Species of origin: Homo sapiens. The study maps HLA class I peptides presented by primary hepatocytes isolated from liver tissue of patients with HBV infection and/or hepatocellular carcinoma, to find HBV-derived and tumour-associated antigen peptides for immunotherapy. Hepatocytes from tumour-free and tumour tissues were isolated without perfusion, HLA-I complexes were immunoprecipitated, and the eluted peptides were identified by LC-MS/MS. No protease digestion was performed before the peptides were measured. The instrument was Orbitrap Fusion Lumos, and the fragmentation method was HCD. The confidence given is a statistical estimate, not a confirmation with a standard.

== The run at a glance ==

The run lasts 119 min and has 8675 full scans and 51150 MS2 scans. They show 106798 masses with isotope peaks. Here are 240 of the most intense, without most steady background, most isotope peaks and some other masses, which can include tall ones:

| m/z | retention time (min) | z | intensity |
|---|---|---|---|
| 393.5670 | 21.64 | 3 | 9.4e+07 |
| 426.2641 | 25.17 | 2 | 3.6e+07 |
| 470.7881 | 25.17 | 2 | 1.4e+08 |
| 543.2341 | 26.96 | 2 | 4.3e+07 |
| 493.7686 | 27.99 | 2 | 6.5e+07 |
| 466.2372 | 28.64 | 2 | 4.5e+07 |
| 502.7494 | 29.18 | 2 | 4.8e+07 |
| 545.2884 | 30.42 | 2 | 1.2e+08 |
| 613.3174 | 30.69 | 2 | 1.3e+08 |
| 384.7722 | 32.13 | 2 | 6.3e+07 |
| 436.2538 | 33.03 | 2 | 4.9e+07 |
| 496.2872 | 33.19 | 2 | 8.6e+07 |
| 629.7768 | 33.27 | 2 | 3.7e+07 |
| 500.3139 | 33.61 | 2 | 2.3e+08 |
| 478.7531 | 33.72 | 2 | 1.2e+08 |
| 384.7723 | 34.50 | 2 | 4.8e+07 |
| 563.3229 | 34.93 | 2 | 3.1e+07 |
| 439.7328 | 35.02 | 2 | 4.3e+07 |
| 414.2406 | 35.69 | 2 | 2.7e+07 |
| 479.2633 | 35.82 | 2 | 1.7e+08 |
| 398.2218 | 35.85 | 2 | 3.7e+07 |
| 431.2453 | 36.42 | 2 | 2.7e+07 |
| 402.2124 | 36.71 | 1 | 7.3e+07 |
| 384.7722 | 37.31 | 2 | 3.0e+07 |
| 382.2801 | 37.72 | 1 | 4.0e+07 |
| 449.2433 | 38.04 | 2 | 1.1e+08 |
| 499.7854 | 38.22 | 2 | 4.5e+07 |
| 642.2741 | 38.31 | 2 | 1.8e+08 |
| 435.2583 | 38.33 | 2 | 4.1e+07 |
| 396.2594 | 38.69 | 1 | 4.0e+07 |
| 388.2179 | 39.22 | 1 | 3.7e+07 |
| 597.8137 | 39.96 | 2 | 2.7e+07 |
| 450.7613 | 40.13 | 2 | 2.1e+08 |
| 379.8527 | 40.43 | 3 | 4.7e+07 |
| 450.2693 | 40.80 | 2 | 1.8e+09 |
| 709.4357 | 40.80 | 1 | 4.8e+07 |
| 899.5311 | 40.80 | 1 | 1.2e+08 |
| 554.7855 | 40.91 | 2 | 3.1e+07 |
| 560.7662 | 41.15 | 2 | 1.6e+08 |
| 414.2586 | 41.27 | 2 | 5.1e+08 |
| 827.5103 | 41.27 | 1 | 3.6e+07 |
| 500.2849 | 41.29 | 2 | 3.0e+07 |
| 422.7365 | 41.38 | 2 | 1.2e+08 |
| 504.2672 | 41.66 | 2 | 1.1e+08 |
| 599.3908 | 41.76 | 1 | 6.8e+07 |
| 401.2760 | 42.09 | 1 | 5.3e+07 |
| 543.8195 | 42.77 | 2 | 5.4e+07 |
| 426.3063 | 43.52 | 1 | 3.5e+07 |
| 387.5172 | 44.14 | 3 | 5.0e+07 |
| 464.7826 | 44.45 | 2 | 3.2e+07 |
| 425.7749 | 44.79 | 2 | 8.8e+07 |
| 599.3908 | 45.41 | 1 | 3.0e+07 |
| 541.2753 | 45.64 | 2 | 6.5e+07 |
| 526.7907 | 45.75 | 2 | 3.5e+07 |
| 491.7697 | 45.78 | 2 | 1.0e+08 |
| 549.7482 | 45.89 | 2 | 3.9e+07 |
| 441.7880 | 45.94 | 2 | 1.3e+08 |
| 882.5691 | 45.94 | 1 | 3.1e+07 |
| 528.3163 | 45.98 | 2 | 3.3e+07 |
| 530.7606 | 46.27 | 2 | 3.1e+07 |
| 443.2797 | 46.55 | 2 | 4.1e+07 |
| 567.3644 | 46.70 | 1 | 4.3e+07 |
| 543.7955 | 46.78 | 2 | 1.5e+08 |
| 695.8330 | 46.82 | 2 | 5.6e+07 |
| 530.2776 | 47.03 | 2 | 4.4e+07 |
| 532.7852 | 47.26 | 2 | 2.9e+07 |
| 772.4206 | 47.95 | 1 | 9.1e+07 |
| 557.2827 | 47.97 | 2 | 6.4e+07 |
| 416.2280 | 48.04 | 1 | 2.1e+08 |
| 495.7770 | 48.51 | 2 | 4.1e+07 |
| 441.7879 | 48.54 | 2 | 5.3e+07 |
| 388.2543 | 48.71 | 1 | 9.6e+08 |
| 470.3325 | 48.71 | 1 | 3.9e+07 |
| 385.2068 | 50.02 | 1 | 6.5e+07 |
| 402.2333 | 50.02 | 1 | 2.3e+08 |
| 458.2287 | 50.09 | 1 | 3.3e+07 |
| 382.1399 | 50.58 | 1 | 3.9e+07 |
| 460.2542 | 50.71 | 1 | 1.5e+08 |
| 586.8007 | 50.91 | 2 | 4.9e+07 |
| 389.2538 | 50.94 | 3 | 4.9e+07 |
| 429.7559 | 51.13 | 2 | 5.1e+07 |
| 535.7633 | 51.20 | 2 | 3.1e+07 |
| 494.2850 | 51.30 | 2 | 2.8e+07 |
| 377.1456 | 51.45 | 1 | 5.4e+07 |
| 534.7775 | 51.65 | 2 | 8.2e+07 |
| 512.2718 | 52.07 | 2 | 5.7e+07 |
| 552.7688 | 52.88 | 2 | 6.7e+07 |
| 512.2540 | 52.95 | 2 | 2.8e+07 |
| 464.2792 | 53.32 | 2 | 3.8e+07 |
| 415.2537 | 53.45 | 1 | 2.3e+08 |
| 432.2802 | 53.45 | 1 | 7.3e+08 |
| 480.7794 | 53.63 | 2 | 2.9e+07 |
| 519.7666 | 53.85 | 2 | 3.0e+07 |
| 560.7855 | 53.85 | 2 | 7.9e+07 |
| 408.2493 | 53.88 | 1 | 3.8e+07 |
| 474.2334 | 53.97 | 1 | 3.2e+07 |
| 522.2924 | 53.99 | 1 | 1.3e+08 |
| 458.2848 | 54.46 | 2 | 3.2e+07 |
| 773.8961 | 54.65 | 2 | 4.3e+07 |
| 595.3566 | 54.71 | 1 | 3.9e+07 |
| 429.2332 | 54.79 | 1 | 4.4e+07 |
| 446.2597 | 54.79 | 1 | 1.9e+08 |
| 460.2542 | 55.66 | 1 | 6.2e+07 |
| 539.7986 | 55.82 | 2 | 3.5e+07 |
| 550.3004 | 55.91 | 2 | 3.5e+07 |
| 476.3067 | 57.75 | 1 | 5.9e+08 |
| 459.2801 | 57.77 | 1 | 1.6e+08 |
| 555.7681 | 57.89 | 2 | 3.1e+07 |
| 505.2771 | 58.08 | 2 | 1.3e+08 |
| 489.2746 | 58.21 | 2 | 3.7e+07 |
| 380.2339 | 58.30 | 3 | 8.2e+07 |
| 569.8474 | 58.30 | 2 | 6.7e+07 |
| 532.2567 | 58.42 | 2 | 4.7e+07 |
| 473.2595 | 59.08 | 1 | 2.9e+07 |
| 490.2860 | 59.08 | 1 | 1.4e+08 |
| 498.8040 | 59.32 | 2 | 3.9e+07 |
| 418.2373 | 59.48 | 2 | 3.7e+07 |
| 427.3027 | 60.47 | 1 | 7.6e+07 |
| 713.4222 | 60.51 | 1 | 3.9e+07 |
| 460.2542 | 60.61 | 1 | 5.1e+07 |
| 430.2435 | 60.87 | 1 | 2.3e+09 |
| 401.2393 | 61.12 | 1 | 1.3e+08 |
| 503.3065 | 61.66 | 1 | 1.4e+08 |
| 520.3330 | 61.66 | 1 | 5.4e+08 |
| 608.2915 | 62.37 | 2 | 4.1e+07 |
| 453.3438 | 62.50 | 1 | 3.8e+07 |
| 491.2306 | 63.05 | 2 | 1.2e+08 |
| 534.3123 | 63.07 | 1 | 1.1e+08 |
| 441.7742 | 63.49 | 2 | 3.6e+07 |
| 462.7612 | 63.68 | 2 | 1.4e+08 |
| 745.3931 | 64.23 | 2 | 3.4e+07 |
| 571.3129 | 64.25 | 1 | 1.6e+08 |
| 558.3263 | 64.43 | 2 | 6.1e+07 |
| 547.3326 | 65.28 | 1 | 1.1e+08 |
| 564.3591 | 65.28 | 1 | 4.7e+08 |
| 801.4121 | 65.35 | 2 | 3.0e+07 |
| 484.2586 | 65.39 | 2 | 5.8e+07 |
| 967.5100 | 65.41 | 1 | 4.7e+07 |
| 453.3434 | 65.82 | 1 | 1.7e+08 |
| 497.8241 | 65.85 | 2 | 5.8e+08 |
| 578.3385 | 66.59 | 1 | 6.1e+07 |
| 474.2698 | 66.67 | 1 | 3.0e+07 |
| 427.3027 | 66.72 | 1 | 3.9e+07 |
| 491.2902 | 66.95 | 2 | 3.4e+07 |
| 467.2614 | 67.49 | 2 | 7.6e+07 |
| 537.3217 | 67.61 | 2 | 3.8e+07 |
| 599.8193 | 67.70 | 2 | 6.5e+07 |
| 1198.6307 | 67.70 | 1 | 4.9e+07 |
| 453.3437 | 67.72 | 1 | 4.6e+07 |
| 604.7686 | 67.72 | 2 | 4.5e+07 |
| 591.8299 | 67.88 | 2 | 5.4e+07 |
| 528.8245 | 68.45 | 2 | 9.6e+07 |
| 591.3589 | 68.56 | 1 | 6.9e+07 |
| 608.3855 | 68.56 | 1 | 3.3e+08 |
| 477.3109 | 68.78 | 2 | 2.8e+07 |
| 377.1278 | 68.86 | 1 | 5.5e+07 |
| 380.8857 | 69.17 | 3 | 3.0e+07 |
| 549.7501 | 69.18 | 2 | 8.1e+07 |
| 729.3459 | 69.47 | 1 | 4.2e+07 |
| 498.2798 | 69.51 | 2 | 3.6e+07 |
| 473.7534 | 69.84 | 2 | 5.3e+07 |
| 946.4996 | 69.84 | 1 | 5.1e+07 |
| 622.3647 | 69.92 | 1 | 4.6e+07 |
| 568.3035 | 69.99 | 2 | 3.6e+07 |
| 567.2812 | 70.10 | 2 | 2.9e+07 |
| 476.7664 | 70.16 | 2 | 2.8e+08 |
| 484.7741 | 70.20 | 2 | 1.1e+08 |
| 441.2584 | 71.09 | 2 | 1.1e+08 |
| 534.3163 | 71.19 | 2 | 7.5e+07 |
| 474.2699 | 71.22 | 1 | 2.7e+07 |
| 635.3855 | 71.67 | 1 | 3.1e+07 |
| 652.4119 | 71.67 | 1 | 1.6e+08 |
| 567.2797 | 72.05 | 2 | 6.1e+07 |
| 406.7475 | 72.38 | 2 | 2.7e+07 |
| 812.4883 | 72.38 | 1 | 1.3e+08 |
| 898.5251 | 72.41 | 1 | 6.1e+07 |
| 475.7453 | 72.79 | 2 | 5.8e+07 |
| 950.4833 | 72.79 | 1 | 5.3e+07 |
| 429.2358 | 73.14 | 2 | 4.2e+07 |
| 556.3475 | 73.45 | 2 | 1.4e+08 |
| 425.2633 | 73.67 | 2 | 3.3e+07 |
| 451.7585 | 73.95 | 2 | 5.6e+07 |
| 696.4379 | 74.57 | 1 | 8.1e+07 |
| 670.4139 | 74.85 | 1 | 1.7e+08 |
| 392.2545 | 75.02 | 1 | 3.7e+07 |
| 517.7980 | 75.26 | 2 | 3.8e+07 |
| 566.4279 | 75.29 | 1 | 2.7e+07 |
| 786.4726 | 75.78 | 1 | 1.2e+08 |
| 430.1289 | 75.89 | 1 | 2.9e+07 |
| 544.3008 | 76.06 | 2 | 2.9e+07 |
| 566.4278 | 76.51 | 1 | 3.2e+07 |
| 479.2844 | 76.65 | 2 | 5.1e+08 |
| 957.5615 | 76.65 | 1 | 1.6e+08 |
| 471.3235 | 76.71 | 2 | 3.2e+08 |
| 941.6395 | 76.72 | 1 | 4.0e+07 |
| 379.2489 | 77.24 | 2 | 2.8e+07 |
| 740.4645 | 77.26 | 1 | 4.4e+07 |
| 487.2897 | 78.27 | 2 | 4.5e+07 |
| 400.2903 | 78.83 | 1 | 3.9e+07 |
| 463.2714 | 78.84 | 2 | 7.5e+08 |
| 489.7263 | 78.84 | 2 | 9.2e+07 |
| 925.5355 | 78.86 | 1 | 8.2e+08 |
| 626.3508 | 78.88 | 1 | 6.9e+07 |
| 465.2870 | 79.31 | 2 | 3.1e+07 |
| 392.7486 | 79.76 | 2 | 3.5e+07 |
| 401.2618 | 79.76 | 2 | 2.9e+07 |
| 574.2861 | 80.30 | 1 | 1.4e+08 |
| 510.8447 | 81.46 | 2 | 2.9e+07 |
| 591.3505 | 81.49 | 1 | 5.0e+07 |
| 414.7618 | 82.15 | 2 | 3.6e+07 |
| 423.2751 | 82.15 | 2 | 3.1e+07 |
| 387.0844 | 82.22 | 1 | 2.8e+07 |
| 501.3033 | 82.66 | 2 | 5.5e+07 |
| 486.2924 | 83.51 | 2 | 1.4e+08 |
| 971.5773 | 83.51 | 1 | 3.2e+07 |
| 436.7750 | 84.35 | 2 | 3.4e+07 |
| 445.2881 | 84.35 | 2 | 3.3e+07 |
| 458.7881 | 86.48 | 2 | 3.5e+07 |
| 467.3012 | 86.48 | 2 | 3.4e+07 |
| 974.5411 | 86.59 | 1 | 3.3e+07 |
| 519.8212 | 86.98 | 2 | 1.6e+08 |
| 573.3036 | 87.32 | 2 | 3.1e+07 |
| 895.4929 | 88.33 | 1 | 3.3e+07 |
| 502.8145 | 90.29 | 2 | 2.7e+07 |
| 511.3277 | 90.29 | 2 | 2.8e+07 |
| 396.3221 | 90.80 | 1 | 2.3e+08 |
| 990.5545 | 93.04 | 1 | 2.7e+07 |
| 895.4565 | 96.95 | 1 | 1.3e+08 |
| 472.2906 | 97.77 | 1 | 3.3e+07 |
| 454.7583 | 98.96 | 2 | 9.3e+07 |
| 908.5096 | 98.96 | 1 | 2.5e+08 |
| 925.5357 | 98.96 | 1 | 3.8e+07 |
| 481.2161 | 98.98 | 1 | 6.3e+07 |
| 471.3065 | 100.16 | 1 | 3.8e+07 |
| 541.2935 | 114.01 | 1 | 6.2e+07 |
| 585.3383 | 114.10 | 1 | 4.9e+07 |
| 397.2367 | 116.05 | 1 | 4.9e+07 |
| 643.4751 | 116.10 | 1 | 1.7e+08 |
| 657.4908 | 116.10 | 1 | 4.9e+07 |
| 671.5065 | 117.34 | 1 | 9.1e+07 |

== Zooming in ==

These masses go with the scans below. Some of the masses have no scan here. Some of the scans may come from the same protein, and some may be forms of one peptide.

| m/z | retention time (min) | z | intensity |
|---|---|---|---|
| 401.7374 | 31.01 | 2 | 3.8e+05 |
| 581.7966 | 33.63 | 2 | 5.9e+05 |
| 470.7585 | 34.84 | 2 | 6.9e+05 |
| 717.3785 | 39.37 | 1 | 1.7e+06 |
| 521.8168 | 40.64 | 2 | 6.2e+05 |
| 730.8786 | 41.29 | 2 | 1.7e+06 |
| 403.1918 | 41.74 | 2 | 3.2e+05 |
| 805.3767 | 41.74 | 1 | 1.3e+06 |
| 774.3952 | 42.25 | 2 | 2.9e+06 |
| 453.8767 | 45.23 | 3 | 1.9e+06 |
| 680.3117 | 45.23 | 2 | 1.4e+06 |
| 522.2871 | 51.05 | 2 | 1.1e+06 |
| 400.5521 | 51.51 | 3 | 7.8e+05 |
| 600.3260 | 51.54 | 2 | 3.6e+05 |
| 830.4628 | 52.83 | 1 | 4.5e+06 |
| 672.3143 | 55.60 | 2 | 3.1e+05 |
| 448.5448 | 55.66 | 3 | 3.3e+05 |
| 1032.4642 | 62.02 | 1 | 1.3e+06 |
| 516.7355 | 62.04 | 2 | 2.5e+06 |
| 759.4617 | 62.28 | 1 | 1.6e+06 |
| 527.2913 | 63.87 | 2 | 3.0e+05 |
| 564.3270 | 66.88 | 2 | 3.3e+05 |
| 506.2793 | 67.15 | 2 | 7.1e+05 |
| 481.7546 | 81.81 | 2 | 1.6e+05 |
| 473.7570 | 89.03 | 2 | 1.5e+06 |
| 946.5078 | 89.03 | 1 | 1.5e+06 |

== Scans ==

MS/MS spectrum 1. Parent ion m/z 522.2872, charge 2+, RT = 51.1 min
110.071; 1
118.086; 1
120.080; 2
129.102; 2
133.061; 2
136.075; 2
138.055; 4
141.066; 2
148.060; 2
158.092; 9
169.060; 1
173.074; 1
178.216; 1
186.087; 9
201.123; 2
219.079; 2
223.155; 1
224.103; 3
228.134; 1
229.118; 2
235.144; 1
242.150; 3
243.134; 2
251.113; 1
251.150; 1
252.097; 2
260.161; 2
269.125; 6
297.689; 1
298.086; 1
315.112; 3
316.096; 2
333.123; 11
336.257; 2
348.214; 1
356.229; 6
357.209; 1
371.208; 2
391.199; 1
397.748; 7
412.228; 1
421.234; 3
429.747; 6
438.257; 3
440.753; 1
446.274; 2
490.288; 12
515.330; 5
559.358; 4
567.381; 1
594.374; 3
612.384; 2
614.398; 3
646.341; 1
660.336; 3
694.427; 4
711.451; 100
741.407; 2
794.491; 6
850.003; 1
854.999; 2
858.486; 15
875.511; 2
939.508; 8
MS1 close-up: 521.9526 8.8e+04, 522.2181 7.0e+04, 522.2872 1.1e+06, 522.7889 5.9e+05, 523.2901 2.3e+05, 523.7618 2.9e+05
Ranking:
1) NAM[+15.9949]PVRLQV (prob. 0.99)
Protein: Carbohydrate sulfotransferase 15 (CHST15, Q7LFX5)
Peak identities:
* 118.086 = y1
* 158.092 = a2
* 169.060 = b2-NH3
* 186.087 = b2
* 219.079 = int AM[+15.9949]
* 228.134 = y2-H2O
* 229.118 = y2-NH3
* 242.150 = int LQ
* 269.125 = b3-CH4SO
* 315.112 = b3-H2O
* 316.096 = b3-NH3
* 333.123 = b3
* 356.229 = y6++
* 397.748 = y7-CH4SO++
* 421.234 = y7-NH3++
* 429.747 = y7++
* 490.288 = p-CH4SO++
* 515.330 = y4
* 594.374 = int PVRLQ
* 614.398 = y5
* 694.427 = y6-NH3
* 711.451 = y6
* 794.491 = y7-CH4SO
* 858.486 = y7

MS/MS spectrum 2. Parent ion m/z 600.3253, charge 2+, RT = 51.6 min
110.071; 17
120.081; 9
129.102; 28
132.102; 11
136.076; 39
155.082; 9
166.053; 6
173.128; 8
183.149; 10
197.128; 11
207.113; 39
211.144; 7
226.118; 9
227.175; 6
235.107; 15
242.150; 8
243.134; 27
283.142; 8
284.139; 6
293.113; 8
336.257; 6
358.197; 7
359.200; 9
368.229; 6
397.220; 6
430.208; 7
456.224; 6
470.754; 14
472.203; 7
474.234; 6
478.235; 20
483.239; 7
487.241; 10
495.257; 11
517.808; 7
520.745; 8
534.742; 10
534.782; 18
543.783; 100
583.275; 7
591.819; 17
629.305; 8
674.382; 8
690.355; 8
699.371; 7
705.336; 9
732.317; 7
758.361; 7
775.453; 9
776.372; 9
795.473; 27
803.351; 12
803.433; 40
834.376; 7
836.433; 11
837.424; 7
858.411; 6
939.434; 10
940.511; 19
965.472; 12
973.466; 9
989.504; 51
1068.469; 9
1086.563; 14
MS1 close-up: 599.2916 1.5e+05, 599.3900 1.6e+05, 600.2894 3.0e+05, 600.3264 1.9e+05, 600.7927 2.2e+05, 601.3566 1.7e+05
Ranking:
1) LPWEEREKI (prob. 0.90)
Protein: Histone-lysine N-methyltransferase 2A (KMT2A, Q03164)
Peak identities:
* 132.102 = y1
* 183.149 = a2
* 211.144 = b2
* 397.220 = b3
* 495.257 = y7++
* 534.782 = b8++
* 543.783 = y8++
* 591.819 = p-NH3++
* 674.382 = y5
* 803.433 = y6
* 989.504 = y7
* 1086.563 = y8
Likely co-fragmented peptide: AYEHKFYEI (2+, m/z 600.29): b2 235.107, b5 629.305, y5 699.371, b6 776.372, y6 836.433, b7 939.434, y7 965.472

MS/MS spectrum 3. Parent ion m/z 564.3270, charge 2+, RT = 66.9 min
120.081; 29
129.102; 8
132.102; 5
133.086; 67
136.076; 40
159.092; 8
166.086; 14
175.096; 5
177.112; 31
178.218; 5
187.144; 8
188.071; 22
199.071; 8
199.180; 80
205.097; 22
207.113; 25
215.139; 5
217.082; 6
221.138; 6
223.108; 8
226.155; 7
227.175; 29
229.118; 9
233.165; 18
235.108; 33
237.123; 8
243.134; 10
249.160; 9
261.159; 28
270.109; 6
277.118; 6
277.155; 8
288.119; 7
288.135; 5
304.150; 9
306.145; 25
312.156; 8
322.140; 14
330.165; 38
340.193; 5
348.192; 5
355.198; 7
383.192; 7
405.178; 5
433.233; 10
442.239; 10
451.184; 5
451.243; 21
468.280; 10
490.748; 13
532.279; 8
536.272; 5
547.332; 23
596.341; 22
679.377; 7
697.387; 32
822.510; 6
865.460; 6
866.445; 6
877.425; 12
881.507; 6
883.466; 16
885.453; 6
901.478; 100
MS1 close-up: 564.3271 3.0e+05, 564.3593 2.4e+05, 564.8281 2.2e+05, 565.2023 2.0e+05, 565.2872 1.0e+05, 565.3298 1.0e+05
Ranking:
1) ILPKELQTW (prob. 0.90)
Protein: Zinc finger protein 24 (ZNF24, P17028)
Peak identities:
* 159.092 = immonium W
* 199.180 = a2
* 205.097 = y1
* 227.175 = b2
* 288.135 = y2-H2O
* 306.145 = y2
* 355.198 = int PKE
* 442.239 = y7-H2O++
* 451.243 = y7++
* 468.280 = int LPKE
* 596.341 = int PKELQ
* 697.387 = int PKELQT
* 822.510 = b7
* 883.466 = y7-H2O
* 901.478 = y7

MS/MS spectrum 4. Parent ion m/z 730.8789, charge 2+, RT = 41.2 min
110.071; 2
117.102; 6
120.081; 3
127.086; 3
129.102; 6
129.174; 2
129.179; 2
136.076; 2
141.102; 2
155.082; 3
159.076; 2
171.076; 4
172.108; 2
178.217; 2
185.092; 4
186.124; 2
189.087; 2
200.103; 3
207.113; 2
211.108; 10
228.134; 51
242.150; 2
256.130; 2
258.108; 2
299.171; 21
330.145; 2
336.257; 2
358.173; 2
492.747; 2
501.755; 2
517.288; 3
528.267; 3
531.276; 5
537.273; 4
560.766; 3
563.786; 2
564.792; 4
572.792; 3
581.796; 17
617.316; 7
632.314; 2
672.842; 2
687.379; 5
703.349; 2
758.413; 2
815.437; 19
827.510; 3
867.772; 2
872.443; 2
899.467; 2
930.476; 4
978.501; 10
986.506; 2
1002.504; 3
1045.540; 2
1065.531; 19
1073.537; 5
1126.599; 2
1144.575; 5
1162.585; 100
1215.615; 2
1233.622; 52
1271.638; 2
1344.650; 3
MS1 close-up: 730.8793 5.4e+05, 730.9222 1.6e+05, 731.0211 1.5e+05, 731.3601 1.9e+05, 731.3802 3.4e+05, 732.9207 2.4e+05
Ranking:
1) VQAPSYGARPVSSAA (prob. 0.99)
Protein: Keratin, type I cytoskeletal 18 (KRT18, P05783) (or a close relative)
Peak identities:
* 136.076 = immonium Y
* 159.076 = int SA
* 172.108 = int QA-CO
* 185.092 = int PS
* 200.103 = int QA
* 211.108 = b2-NH3
* 228.134 = b2
* 256.130 = int APS
* 299.171 = b3
* 531.276 = y6
* 572.792 = y12-H2O++
* 581.796 = y12++
* 617.316 = y13++
* 632.314 = int PSYGAR
* 687.379 = y7
* 758.413 = y8
* 815.437 = y9
* 930.476 = b9
* 978.501 = y10
* 1065.531 = y11
* 1126.599 = b11
* 1144.575 = y12-H2O
* 1162.585 = y12
* 1215.615 = y13-H2O
* 1233.622 = y13
* 1344.650 = y14-NH3

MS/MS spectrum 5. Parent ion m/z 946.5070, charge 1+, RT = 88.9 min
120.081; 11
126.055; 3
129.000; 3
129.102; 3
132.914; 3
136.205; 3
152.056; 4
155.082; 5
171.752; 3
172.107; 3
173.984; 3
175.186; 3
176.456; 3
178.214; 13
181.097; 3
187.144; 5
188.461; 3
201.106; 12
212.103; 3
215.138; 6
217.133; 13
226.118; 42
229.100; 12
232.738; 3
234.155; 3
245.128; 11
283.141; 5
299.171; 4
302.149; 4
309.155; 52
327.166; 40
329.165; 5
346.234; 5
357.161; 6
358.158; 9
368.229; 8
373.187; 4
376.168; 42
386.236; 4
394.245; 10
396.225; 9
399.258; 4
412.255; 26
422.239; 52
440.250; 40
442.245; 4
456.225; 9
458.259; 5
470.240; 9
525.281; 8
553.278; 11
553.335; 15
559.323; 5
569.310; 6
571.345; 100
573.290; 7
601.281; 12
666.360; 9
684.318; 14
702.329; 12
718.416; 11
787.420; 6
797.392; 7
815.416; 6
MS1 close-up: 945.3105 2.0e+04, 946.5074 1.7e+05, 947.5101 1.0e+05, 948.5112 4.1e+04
Ranking:
1) MPFPGATII (prob. 0.99)
Protein: Prospero homeobox protein 1 (PROX1, Q92786)
Peak identities:
* 120.081 = immonium F
* 201.106 = a2
* 226.118 = int PGA
* 229.100 = b2
* 302.149 = int FPG
* 327.166 = int PGAT
* 346.234 = y3
* 373.187 = int FPGA
* 376.168 = b3
* 399.258 = y4-H2O
* 440.250 = int PGATI
* 470.240 = int PFPGA
* 553.335 = y6-H2O
* 571.345 = y6
* 573.290 = a6
* 601.281 = b6
* 684.318 = b7-H2O
* 702.329 = b7
* 718.416 = y7
* 787.420 = a8
* 815.416 = b8

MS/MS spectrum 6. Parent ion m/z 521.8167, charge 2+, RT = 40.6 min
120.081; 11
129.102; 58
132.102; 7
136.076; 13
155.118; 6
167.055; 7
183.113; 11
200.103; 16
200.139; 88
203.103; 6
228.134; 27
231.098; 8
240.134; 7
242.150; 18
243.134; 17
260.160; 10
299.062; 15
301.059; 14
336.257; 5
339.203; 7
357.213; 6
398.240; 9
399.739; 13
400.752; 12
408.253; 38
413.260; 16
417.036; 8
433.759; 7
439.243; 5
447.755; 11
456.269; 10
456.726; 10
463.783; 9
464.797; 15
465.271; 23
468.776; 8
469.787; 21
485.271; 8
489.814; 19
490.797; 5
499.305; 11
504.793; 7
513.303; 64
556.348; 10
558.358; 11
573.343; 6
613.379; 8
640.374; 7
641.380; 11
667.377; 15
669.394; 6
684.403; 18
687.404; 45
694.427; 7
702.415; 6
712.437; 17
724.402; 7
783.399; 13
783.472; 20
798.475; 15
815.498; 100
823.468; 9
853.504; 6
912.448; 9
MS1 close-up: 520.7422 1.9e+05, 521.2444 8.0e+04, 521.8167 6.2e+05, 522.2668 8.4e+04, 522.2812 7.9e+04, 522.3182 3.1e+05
Ranking:
1) NLKEKVAQL (prob. 0.99)
Protein: Fibrinogen gamma chain (FGG, P02679)
Peak identities:
* 132.102 = y1
* 200.103 = int AQ
* 200.139 = a2
* 228.134 = b2
* 242.150 = y2-H2O
* 243.134 = y2-NH3
* 260.160 = y2
* 339.203 = b3-NH3
* 357.213 = int EKV
* 399.739 = y7-NH3++
* 408.253 = y7++
* 447.755 = b8-NH3++
* 456.269 = b8++
* 464.797 = y8++
* 485.271 = b4
* 513.303 = p-NH3++
* 558.358 = y5
* 669.394 = y6-H2O
* 687.404 = y6
* 694.427 = b6-H2O
* 712.437 = b6
* 783.472 = b7
* 798.475 = y7-NH3
* 815.498 = y7

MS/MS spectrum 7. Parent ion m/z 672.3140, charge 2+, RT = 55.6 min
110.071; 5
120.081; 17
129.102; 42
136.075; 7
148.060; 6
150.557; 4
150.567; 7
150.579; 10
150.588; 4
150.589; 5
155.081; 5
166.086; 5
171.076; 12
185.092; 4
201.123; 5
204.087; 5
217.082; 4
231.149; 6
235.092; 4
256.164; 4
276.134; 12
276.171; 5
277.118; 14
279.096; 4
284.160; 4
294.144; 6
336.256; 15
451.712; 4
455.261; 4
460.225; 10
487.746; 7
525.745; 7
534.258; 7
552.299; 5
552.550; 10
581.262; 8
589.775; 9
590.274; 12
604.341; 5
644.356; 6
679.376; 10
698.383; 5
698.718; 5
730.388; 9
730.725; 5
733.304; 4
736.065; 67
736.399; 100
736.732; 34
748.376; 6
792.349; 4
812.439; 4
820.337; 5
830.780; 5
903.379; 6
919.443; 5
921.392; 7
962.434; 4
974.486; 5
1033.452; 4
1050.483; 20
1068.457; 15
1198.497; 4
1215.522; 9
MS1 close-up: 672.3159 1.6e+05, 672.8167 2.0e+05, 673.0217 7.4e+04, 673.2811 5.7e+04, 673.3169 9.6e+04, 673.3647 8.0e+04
Ranking:
1) KFFTSHNGMQF (prob. 0.99)
Protein: Fibrinogen gamma chain (FGG, P02679)
Peak identities:
* 110.071 = immonium H
* 120.081 = immonium F
* 166.086 = y1
* 276.134 = y2-H2O
* 276.171 = b2
* 277.118 = y2-NH3
* 294.144 = y2
* 451.712 = b8-NH3++
* 460.225 = b8++
* 525.745 = b9++
* 581.262 = b10-NH3++
* 589.775 = b10++
* 590.274 = b10++ 13C
* 733.304 = y6
* 748.376 = b6
* 820.337 = y7
* 903.379 = y8-H2O
* 919.443 = b8
* 921.392 = y8
* 1033.452 = b9-NH3
* 1050.483 = b9
* 1068.457 = y9
* 1198.497 = y10-NH3
* 1215.522 = y10

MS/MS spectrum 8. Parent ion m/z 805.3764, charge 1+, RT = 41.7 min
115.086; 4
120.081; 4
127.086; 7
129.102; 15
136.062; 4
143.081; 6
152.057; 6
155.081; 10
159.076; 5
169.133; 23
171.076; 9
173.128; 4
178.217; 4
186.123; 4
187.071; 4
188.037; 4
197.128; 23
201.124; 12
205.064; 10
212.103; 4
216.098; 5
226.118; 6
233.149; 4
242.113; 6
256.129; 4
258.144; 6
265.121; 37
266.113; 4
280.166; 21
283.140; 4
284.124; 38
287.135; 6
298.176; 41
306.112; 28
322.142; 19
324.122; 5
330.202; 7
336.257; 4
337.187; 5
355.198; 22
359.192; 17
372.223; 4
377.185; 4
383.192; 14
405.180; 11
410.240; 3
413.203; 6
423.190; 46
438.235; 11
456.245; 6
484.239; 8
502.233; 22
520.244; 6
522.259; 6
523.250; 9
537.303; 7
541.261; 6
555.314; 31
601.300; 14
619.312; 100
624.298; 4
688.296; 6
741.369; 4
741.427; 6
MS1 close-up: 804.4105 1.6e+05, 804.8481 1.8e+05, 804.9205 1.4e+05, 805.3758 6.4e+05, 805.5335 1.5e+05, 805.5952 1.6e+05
Ranking:
1) DAPVTGM[+15.9949]V (prob. 0.99)
Protein: ADP-ribosylation factor-binding protein GGA2 (GGA2, Q9UJY4)
Peak identities:
* 159.076 = a2
* 169.133 = int PV-CO
* 187.071 = b2
* 197.128 = int PV
* 201.124 = y2-CH4SO
* 205.064 = int GM[+15.9949]
* 256.129 = a3
* 258.144 = y3-CH4SO
* 265.121 = y2
* 280.166 = int PVT-H2O
* 284.124 = b3
* 298.176 = int PVT
* 306.112 = int TGM[+15.9949]
* 322.142 = y3
* 355.198 = a4
* 359.192 = y4-CH4SO
* 383.192 = b4
* 405.180 = y4-H2O
* 423.190 = y4
* 456.245 = a5
* 484.239 = b5
* 502.233 = int PVTGM[+15.9949]
* 522.259 = y5
* 523.250 = b6-H2O
* 541.261 = b6
* 555.314 = y6-CH4SO
* 601.300 = y6-H2O
* 619.312 = y6
* 624.298 = b7-CH4SO
* 688.296 = b7

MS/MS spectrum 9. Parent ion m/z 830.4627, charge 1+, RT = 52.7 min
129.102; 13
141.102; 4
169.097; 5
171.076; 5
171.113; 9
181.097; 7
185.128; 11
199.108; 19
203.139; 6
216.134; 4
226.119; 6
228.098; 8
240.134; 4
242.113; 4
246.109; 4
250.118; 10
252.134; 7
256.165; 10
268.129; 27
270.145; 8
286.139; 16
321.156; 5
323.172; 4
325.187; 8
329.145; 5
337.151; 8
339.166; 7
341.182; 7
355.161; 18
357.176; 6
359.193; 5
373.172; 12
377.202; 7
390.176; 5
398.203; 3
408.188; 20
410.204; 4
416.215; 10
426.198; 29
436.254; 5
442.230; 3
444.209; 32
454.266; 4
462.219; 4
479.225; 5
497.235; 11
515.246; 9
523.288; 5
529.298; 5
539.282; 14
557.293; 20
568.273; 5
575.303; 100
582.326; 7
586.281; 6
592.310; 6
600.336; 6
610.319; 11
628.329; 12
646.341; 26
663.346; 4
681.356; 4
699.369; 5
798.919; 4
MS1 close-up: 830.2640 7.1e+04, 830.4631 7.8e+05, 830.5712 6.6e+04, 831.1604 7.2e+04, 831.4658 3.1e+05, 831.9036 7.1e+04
Ranking:
1) IAAPTSSAL (prob. 0.70)
2) PTAALSSAL (prob. 0.30)
Another sequence also explains some of the peaks.
Protein: Eukaryotic translation initiation factor 4 gamma 3 (EIF4G3, O43432), if the peptide is right
Peak identities (top candidate):
* 185.128 = b2
* 203.139 = y2
* 228.098 = int SSA-H2O
* 240.134 = int AAP
* 246.109 = int SSA
* 252.134 = int APT-H2O
* 256.165 = b3
* 268.129 = int PTS-H2O
* 270.145 = int APT
* 286.139 = int PTS
* 341.182 = int AAPT
* 357.176 = int APTS
* 359.193 = y4-H2O
* 373.172 = int PTSS
* 377.202 = y4
* 436.254 = b5-H2O
* 444.209 = int PTSSA
* 454.266 = b5
* 523.288 = b6-H2O
* 557.293 = y6-H2O
* 575.303 = y6
* 600.336 = a7
* 610.319 = b7-H2O
* 628.329 = b7
* 646.341 = y7
* 681.356 = b8-H2O
* 699.369 = b8

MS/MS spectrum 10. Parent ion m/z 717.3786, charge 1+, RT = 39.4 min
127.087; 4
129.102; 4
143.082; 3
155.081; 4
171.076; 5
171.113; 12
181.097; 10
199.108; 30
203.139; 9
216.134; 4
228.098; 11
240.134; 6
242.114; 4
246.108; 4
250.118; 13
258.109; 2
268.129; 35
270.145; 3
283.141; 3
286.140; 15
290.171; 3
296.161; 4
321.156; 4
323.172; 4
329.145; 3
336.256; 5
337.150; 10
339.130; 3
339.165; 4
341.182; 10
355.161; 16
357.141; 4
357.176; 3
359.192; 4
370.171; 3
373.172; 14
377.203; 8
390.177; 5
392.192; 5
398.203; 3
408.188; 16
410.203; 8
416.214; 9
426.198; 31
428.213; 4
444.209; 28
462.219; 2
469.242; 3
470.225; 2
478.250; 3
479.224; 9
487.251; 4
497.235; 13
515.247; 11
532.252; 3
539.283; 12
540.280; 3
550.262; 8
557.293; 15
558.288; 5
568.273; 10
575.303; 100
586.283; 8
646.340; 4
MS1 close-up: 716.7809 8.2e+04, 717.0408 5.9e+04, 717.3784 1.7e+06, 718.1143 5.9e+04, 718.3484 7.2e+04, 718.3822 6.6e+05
Ranking:
1) AAPTSSAL (prob. 0.99)
Protein: Eukaryotic translation initiation factor 4 gamma 3 (EIF4G3, O43432)
Peak identities:
* 143.082 = b2
* 203.139 = y2
* 228.098 = int SSA-H2O
* 240.134 = b3
* 246.108 = int SSA
* 268.129 = int PTS-H2O
* 270.145 = int APT
* 286.140 = int PTS
* 290.171 = y3
* 323.172 = b4-H2O
* 341.182 = b4
* 357.176 = int APTS
* 359.192 = y4-H2O
* 373.172 = int PTSS
* 377.203 = y4
* 410.203 = b5-H2O
* 428.213 = b5
* 444.209 = int PTSSA
* 478.250 = y5
* 487.251 = a6
* 497.235 = b6-H2O
* 515.247 = b6
* 557.293 = y6-H2O
* 558.288 = a7
* 568.273 = b7-H2O
* 575.303 = y6
* 586.283 = b7
* 646.340 = y7

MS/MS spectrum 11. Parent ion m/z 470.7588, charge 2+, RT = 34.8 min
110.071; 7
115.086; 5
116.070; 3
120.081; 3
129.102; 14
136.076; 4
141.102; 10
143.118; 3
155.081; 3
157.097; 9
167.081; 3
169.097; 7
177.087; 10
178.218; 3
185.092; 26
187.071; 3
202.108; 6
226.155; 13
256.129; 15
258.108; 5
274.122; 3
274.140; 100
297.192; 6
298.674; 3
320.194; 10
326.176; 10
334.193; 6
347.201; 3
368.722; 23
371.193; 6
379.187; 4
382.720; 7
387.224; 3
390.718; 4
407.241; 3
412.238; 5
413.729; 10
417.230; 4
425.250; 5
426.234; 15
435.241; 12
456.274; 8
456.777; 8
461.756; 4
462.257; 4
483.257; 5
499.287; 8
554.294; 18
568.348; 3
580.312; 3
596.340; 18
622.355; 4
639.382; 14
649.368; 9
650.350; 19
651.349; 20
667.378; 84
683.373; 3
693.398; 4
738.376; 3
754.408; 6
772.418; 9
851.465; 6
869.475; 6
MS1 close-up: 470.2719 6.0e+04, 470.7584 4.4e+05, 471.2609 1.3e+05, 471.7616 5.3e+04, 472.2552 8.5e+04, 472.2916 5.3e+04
Ranking:
1) APKQELPSA (prob. 0.99)
Protein: Zinc finger protein 24 (ZNF24, P17028)
Peak identities:
* 141.102 = a2
* 157.097 = int PS-CO
* 167.081 = int PS-H2O
* 169.097 = b2
* 177.087 = y2
* 185.092 = int PS
* 226.155 = int PK
* 256.129 = y3-H2O
* 258.108 = int QE
* 274.140 = y3
* 297.192 = b3
* 334.193 = b6++
* 371.193 = int QEL
* 382.720 = b7++
* 387.224 = y4
* 407.241 = b4-H2O
* 417.230 = b8-H2O++
* 425.250 = b4
* 426.234 = b8++
* 435.241 = y8++
* 461.756 = p-H2O++
* 462.257 = p-H2O++ 13C
* 483.257 = int PKQE
* 499.287 = int KQEL
* 554.294 = b5
* 596.340 = int PKQEL
* 639.382 = a6
* 649.368 = b6-H2O
* 650.350 = b6-NH3
* 667.378 = b6
* 693.398 = int PKQELP
* 754.408 = y7-H2O
* 772.418 = y7
* 851.465 = b8
* 869.475 = y8

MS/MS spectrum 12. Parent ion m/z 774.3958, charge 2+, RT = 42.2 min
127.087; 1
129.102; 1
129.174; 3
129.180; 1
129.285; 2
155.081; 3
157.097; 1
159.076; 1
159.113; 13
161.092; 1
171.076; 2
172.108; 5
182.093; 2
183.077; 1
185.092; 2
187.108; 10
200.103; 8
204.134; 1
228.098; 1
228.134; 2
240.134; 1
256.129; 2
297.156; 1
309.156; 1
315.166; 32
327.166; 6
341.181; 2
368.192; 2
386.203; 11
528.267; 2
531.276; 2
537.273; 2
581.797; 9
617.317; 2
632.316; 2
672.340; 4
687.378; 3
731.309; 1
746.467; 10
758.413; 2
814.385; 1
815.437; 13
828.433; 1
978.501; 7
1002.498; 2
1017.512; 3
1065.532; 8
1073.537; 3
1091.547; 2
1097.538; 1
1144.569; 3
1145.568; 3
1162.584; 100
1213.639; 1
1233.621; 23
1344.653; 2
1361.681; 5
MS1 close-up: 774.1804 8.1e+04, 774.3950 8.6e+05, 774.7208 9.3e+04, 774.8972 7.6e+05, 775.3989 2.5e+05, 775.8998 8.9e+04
Against scan 4, this peptide measures about 87.03 Da heavier. Recurring here: scan 4's y8, y9, y10, y11, y12, y12++, y13 and y13++. Shifted by that mass: scan 4's b2 to 315.166 (b3 here), b3 to 386.203 (b4 here), b9 to 1017.512 (b10 here), b11 to 1213.639 (b12 here).
Ranking:
1) SVQAPSYGARPVSSAA (prob. 0.99)
Protein: Keratin, type I cytoskeletal 18 (KRT18, P05783) (or a close relative)
Peak identities:
* 157.097 = int PS-CO
* 159.076 = int SA
* 159.113 = a2
* 161.092 = y2
* 172.108 = int QA-CO
* 185.092 = int PS
* 187.108 = b2
* 200.103 = int QA
* 228.134 = int VQ
* 256.129 = int APS
* 297.156 = b3-H2O
* 315.166 = b3
* 368.192 = b4-H2O
* 386.203 = b4
* 531.276 = y6
* 581.797 = y12++
* 617.317 = y13++
* 632.316 = int PSYGAR
* 672.340 = y14-H2O++
* 687.378 = y7
* 758.413 = y8
* 815.437 = y9
* 978.501 = y10
* 1017.512 = b10
* 1065.532 = y11
* 1097.538 = b11-NH3
* 1144.569 = y12-H2O
* 1145.568 = y12-NH3
* 1162.584 = y12
* 1213.639 = b12
* 1233.621 = y13
* 1344.653 = y14-NH3
* 1361.681 = y14

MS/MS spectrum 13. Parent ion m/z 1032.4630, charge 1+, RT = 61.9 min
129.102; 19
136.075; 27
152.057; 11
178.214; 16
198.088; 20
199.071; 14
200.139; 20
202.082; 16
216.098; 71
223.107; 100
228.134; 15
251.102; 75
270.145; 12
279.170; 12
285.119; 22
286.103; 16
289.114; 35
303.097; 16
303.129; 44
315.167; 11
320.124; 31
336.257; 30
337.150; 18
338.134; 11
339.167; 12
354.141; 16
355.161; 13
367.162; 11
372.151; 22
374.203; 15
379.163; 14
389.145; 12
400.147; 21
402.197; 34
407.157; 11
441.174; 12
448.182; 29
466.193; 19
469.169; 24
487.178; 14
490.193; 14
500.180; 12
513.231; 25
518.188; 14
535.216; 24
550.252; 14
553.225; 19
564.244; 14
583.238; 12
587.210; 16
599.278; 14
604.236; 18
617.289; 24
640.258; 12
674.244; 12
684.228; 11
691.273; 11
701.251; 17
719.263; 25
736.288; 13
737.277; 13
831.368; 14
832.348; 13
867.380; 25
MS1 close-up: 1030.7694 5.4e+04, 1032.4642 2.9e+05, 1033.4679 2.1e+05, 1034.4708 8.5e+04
Ranking:
1) SYSQSSNLF (prob. 0.99)
Protein: Zinc finger protein 24 (ZNF24, P17028)
Peak identities:
* 136.075 = immonium Y
* 223.107 = a2
* 251.102 = b2
* 279.170 = y2
* 285.119 = int SQS-H2O
* 289.114 = int SSN
* 303.129 = int SQS
* 315.167 = int SNL
* 338.134 = b3
* 379.163 = int YSQ
* 402.197 = int SSNL
* 448.182 = b4-H2O
* 466.193 = b4
* 535.216 = b5-H2O
* 550.252 = y5-NH3
* 553.225 = b5
* 640.258 = b6
* 736.288 = b7-H2O
* 737.277 = b7-NH3
* 867.380 = b8

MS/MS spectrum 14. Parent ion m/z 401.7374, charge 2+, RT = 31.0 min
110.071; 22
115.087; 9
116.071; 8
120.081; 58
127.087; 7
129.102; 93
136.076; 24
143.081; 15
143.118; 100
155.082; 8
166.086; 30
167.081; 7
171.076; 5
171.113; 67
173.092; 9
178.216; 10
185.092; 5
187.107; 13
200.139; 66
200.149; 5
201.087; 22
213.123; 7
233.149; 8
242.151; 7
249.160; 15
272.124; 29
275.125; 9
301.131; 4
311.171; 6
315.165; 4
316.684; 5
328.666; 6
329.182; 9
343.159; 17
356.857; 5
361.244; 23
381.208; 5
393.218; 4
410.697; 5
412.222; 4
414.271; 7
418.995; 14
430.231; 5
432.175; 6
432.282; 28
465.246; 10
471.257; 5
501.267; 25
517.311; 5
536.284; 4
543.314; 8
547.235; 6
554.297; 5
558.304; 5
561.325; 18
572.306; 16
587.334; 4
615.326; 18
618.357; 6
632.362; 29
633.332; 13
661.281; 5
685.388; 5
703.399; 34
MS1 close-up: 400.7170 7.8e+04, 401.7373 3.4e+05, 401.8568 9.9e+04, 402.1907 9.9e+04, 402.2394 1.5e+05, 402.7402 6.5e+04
Ranking:
1) VAAEAKTI (prob. 0.99)
Protein: Rapamycin-insensitive companion of mTOR (RICTOR, Q6R327)
Peak identities:
* 143.118 = a2
* 171.113 = b2
* 233.149 = y2
* 242.151 = b3
* 272.124 = int AAE
* 311.171 = int EAK-H2O
* 316.684 = y6++
* 329.182 = int EAK
* 343.159 = int AAEA
* 361.244 = y3
* 414.271 = y4-H2O
* 430.231 = int EAKT
* 432.282 = y4
* 543.314 = y5-H2O
* 561.325 = y5
* 632.362 = y6
* 685.388 = y7-H2O
* 703.399 = y7

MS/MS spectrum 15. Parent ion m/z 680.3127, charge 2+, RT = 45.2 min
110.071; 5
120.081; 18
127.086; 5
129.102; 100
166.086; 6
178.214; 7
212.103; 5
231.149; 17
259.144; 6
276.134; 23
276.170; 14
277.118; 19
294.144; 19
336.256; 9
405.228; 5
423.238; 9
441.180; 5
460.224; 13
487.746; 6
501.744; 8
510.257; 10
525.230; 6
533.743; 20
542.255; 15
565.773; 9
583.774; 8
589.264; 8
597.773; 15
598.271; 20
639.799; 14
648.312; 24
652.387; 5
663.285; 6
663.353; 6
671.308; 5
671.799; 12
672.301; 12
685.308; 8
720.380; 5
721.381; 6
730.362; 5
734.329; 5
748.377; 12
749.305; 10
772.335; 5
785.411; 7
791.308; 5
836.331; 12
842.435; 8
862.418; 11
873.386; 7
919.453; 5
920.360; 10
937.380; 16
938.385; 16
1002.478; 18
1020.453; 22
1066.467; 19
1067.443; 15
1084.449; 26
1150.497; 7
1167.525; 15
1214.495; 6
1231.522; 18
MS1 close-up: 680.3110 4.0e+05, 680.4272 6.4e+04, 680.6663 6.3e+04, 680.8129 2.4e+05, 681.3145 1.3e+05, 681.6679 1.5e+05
Relative to scan 7, the neutral mass is about 16.00 Da heavier. Shared peaks include scan 7's b2, b6, b8++, y1 and y2. Moved by the same mass, divided by the ion's charge: scan 7's b9 to 1066.467, b9++ to 533.743, b10++ to 597.773, y6 to 749.305, y7 to 836.331.
Ranking:
1) KFFTSHNGM[+15.9949]QF (prob. 0.99)
Protein: Fibrinogen gamma chain (FGG, P02679)
Peak identities:
* 110.071 = immonium H
* 120.081 = immonium F
* 166.086 = y1
* 259.144 = b2-NH3
* 276.134 = y2-H2O
* 276.170 = b2
* 277.118 = y2-NH3
* 294.144 = y2
* 405.228 = b3-H2O
* 423.238 = b3
* 441.180 = y3
* 460.224 = b8++
* 525.230 = b9-NH3++
* 533.743 = b9++
* 589.264 = b10-NH3++
* 597.773 = b10++
* 598.271 = b10++ 13C
* 648.312 = p-CH4SO++
* 671.308 = p-H2O++
* 671.799 = p-NH3++
* 672.301 = p-NH3++ 13C
* 685.308 = y6-CH4SO
* 720.380 = a6
* 730.362 = b6-H2O
* 748.377 = b6
* 749.305 = y6
* 772.335 = y7-CH4SO
* 836.331 = y7
* 862.418 = b7
* 873.386 = y8-CH4SO
* 920.360 = y8-NH3
* 937.380 = y8
* 938.385 = y8 13C
* 1002.478 = b9-CH4SO
* 1020.453 = y9-CH4SO
* 1066.467 = b9
* 1084.449 = y9
* 1167.525 = y10-CH4SO
* 1214.495 = y10-NH3
* 1231.522 = y10

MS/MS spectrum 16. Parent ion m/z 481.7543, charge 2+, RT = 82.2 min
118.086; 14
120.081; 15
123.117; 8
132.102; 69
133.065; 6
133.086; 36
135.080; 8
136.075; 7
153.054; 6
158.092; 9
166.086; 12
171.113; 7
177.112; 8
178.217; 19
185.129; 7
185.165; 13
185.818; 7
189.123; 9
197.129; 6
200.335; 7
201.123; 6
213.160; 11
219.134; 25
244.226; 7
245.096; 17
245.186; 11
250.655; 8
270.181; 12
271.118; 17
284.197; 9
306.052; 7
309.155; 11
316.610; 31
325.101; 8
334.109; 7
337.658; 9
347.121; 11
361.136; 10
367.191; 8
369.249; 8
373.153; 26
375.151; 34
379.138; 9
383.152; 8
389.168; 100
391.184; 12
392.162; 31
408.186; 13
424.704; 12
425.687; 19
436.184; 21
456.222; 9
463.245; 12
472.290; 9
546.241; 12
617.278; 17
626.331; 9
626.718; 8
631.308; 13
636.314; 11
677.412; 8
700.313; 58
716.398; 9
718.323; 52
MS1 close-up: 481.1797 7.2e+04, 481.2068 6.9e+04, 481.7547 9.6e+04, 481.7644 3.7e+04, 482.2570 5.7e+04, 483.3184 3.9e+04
Against scan 5, the neutral mass is about 15.99 Da heavier. Moved by the same mass: scan 5's b2 to 245.096, b3 to 392.162, b6 to 617.278, b7 to 718.323.
Ranking:
1) M[+15.9949]PFPGATII (prob. 0.99)
Protein: Prospero homeobox protein 1 (PROX1, Q92786)
Peak identities:
* 120.081 = immonium F
* 132.102 = y1
* 245.096 = b2
* 245.186 = y2
* 392.162 = b3
* 546.241 = b5
* 617.278 = b6
* 700.313 = b7-H2O
* 718.323 = b7

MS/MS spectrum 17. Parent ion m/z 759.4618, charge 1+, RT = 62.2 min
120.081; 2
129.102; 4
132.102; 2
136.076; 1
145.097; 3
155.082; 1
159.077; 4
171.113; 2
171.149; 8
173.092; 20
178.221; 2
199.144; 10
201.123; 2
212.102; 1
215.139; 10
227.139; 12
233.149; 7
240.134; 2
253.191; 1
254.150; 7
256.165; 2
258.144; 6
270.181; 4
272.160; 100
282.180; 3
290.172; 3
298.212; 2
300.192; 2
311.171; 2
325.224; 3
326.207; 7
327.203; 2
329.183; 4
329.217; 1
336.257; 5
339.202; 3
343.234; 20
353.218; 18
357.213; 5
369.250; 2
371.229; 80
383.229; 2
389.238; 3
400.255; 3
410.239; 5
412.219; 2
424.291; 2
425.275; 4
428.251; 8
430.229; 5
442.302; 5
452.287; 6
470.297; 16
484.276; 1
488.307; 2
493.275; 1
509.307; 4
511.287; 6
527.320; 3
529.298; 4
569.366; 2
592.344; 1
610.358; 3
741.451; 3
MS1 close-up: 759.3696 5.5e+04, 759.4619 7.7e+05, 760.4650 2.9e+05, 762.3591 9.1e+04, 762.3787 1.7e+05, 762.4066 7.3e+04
Ranking:
1) TAVVVGTI (prob. 0.99)
Protein: Large ribosomal subunit protein eL18 (RPL18, Q07020)
Peak identities:
* 132.102 = y1
* 145.097 = a2
* 159.077 = int GT
* 171.113 = int AV
* 171.149 = int VV-CO
* 173.092 = b2
* 199.144 = int VV
* 215.139 = y2-H2O
* 233.149 = y2
* 240.134 = int VGT-H2O
* 256.165 = int VVG
* 258.144 = int VGT
* 270.181 = int AVV
* 272.160 = b3
* 290.172 = y3
* 298.212 = int VVV
* 343.234 = a4
* 353.218 = b4-H2O
* 357.213 = int VVGT
* 369.250 = int AVVV
* 371.229 = b4
* 389.238 = y4
* 442.302 = a5
* 452.287 = b5-H2O
* 470.297 = b5
* 488.307 = y5
* 509.307 = b6-H2O
* 527.320 = b6
* 569.366 = y6-H2O
* 610.358 = b7-H2O
* 741.451 = p-H2O

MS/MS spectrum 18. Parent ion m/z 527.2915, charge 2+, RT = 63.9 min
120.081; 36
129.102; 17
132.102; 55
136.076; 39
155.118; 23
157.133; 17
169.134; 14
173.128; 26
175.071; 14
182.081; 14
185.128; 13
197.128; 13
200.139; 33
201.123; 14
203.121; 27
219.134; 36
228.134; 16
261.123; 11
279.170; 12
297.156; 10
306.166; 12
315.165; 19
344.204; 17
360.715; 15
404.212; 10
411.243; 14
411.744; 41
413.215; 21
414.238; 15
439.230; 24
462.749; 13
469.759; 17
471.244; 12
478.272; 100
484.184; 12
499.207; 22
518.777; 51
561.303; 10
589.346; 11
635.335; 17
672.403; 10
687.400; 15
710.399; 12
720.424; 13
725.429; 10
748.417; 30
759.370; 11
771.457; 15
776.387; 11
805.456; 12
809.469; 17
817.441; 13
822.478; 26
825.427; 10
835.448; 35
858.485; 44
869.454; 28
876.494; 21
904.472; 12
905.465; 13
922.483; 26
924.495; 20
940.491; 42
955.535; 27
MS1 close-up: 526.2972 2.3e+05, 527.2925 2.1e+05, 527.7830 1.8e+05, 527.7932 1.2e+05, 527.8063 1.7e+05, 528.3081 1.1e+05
Ranking:
1) IAM[+15.9949]RFLSSI (prob. 0.99)
Protein: S1 RNA-binding domain-containing protein 1 (SRBD1, Q8N5C6)
Peak identities:
* 120.081 = immonium F
* 132.102 = y1
* 157.133 = a2
* 185.128 = b2
* 201.123 = y2-H2O
* 219.134 = y2
* 306.166 = y3
* 518.777 = p-NH3++
* 635.335 = b5
* 720.424 = a6
* 748.417 = b6
* 805.456 = y7-CH4SO
* 817.441 = b7-H2O
* 835.448 = b7
* 869.454 = y7
* 876.494 = y8-CH4SO
* 904.472 = b8-H2O
* 922.483 = b8
* 940.491 = y8
Likely co-fragmented peptide: VPWKGIQNI (2+, m/z 527.81): b2 197.128, y6 672.403, b7 809.469, y7 858.485, y8 955.535

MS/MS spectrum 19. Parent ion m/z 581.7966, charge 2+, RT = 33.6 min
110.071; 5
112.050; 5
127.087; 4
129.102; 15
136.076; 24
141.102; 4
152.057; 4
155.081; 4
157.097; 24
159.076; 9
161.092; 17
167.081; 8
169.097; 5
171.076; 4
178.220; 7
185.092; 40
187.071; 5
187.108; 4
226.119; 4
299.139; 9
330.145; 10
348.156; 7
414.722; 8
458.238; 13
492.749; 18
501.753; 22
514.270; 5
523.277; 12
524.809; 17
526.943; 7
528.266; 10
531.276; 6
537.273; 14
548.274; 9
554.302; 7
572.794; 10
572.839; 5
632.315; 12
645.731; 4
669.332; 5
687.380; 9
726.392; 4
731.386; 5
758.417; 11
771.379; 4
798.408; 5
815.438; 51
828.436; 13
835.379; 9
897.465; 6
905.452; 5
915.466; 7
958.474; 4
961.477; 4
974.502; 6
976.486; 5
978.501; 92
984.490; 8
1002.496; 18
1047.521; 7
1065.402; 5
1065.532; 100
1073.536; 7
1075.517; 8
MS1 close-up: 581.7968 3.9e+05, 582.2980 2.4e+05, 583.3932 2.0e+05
Against scan 4, the neutral mass is about 298.16 Da lighter. Recurring here: scan 4's y6, y7, y8, y9, y10 and y11. Moved by the same mass: that scan's b9 to 632.315 (b6 here), b11 to 828.436 (b8 here).
Ranking:
1) PSYGARPVSSAA (prob. 0.99)
Protein: Keratin, type I cytoskeletal 18 (KRT18, P05783) (or a close relative)
Peak identities:
* 136.076 = immonium Y
* 157.097 = a2
* 159.076 = int SA
* 161.092 = y2
* 167.081 = b2-H2O
* 169.097 = int VS-H2O
* 185.092 = b2
* 187.108 = int VS
* 330.145 = b3-H2O
* 348.156 = b3
* 414.722 = b8++
* 458.238 = b9++
* 492.749 = b10-H2O++
* 501.753 = b10++
* 528.266 = b11-H2O++
* 531.276 = y6
* 537.273 = b11++
* 572.794 = p-H2O++
* 632.315 = b6
* 687.380 = y7
* 758.417 = y8
* 798.408 = y9-NH3
* 815.438 = y9
* 828.436 = b8
* 897.465 = b9-H2O
* 915.466 = b9
* 961.477 = y10-NH3
* 974.502 = a10
* 978.501 = y10
* 984.490 = b10-H2O
* 1002.496 = b10
* 1047.521 = y11-H2O
* 1065.532 = y11
* 1073.536 = b11

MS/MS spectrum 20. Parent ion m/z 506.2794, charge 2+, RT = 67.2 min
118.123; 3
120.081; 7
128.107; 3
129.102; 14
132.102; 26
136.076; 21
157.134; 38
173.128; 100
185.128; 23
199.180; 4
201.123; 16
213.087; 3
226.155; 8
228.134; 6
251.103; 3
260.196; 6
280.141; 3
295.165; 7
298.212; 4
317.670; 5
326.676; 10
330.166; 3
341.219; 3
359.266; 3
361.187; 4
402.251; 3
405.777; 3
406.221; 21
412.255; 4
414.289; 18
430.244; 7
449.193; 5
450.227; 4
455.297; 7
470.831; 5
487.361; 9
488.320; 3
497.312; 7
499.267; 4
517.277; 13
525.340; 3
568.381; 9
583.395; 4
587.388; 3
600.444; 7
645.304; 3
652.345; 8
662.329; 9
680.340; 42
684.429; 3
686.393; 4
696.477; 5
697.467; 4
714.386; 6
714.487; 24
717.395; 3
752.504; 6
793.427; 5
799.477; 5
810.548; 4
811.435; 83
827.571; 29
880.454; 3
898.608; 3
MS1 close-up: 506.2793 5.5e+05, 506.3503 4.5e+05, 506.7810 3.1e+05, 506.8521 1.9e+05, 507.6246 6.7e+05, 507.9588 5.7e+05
Ranking:
1) SIPKGFSYL (prob. 0.98)
Protein: Rapamycin-insensitive companion of mTOR (RICTOR, Q6R327)
Peak identities:
* 120.081 = immonium F
* 132.102 = y1
* 136.076 = immonium Y
* 173.128 = a2
* 201.123 = b2
* 226.155 = int PK
* 251.103 = int SY
* 295.165 = y2
* 406.221 = y7++
* 430.244 = int PKGF
* 517.277 = int PKGFS
* 680.340 = int PKGFSY
* 714.386 = y6
* 717.395 = b7
* 793.427 = y7-H2O
* 811.435 = y7
* 880.454 = b8
Likely co-fragmented peptide: ALLNIKVKL (2+, m/z 506.35): b2 185.128, y2 260.196, b3 298.212, y3 359.266, b4 412.255, y4 487.361, b5 525.340, y5 600.444, y6 714.487, b7 752.504, y7 827.571

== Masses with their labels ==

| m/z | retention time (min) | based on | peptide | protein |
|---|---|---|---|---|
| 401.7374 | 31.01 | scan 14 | VAAEAKTI | RICTOR |
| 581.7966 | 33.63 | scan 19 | PSYGARPVSSAA | KRT18 (or a close relative) |
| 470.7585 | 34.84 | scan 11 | APKQELPSA | ZNF24 |
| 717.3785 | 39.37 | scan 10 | AAPTSSAL | EIF4G3 |
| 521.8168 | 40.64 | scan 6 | NLKEKVAQL | FGG |
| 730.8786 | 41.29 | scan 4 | VQAPSYGARPVSSAA | KRT18 (or a close relative) |
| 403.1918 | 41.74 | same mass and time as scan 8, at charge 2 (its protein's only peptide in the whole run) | DAPVTGM[+15.9949]V | GGA2 (rests on one peptide) |
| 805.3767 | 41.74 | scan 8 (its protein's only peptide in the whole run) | DAPVTGM[+15.9949]V | GGA2 (rests on one peptide) |
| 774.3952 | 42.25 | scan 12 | SVQAPSYGARPVSSAA | KRT18 (or a close relative) |
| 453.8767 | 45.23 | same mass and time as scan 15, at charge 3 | KFFTSHNGM[+15.9949]QF | FGG |
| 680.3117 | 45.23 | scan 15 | KFFTSHNGM[+15.9949]QF | FGG |
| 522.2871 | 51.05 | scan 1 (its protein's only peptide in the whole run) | NAM[+15.9949]PVRLQV | CHST15 (rests on one peptide) |
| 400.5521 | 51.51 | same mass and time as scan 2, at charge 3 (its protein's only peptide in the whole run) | LPWEEREKI | KMT2A (rests on one peptide) |
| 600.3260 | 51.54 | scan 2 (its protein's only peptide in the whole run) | LPWEEREKI | KMT2A (rests on one peptide) |
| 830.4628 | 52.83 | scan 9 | IAAPTSSAL (uncertain) | EIF4G3, if the peptide is right |
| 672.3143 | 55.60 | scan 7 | KFFTSHNGMQF | FGG |
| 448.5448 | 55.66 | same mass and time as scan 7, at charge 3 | KFFTSHNGMQF | FGG |
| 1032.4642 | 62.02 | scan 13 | SYSQSSNLF | ZNF24 |
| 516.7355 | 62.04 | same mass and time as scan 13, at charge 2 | SYSQSSNLF | ZNF24 |
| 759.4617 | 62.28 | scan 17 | TAVVVGTI | RPL18 |
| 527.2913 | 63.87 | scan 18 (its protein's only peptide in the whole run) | IAM[+15.9949]RFLSSI | SRBD1 (rests on one peptide) |
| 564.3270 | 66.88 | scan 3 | ILPKELQTW | ZNF24 |
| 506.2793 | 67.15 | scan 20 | SIPKGFSYL | RICTOR |
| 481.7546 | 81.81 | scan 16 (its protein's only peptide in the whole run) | M[+15.9949]PFPGATII | PROX1 (rests on one peptide) |
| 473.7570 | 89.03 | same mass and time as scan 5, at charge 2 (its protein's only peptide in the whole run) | MPFPGATII | PROX1 (rests on one peptide) |
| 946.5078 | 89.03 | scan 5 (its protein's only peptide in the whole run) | MPFPGATII | PROX1 (rests on one peptide) |

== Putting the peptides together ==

- Scans 3, 11 and 13: 3 peptides of Zinc finger protein 24 (ZNF24, P17028). These scans cover residues 103-111, 201-209 and 343-351 of its 368 residues.
- Scans 4, 12 and 19: 3 peptides of Keratin, type I cytoskeletal 18 (KRT18, P05783). These scans cover residues 18-33 of its 430 residues.
- Scans 6, 7 and 15: 2 peptides of Fibrinogen gamma chain (FGG, P02679). These scans cover residues 149-157 and 328-338 of its 453 residues.
- Scans 14 and 20: 2 peptides of Rapamycin-insensitive companion of mTOR (RICTOR, Q6R327). These scans cover residues 369-376 and 810-818 of its 1708 residues.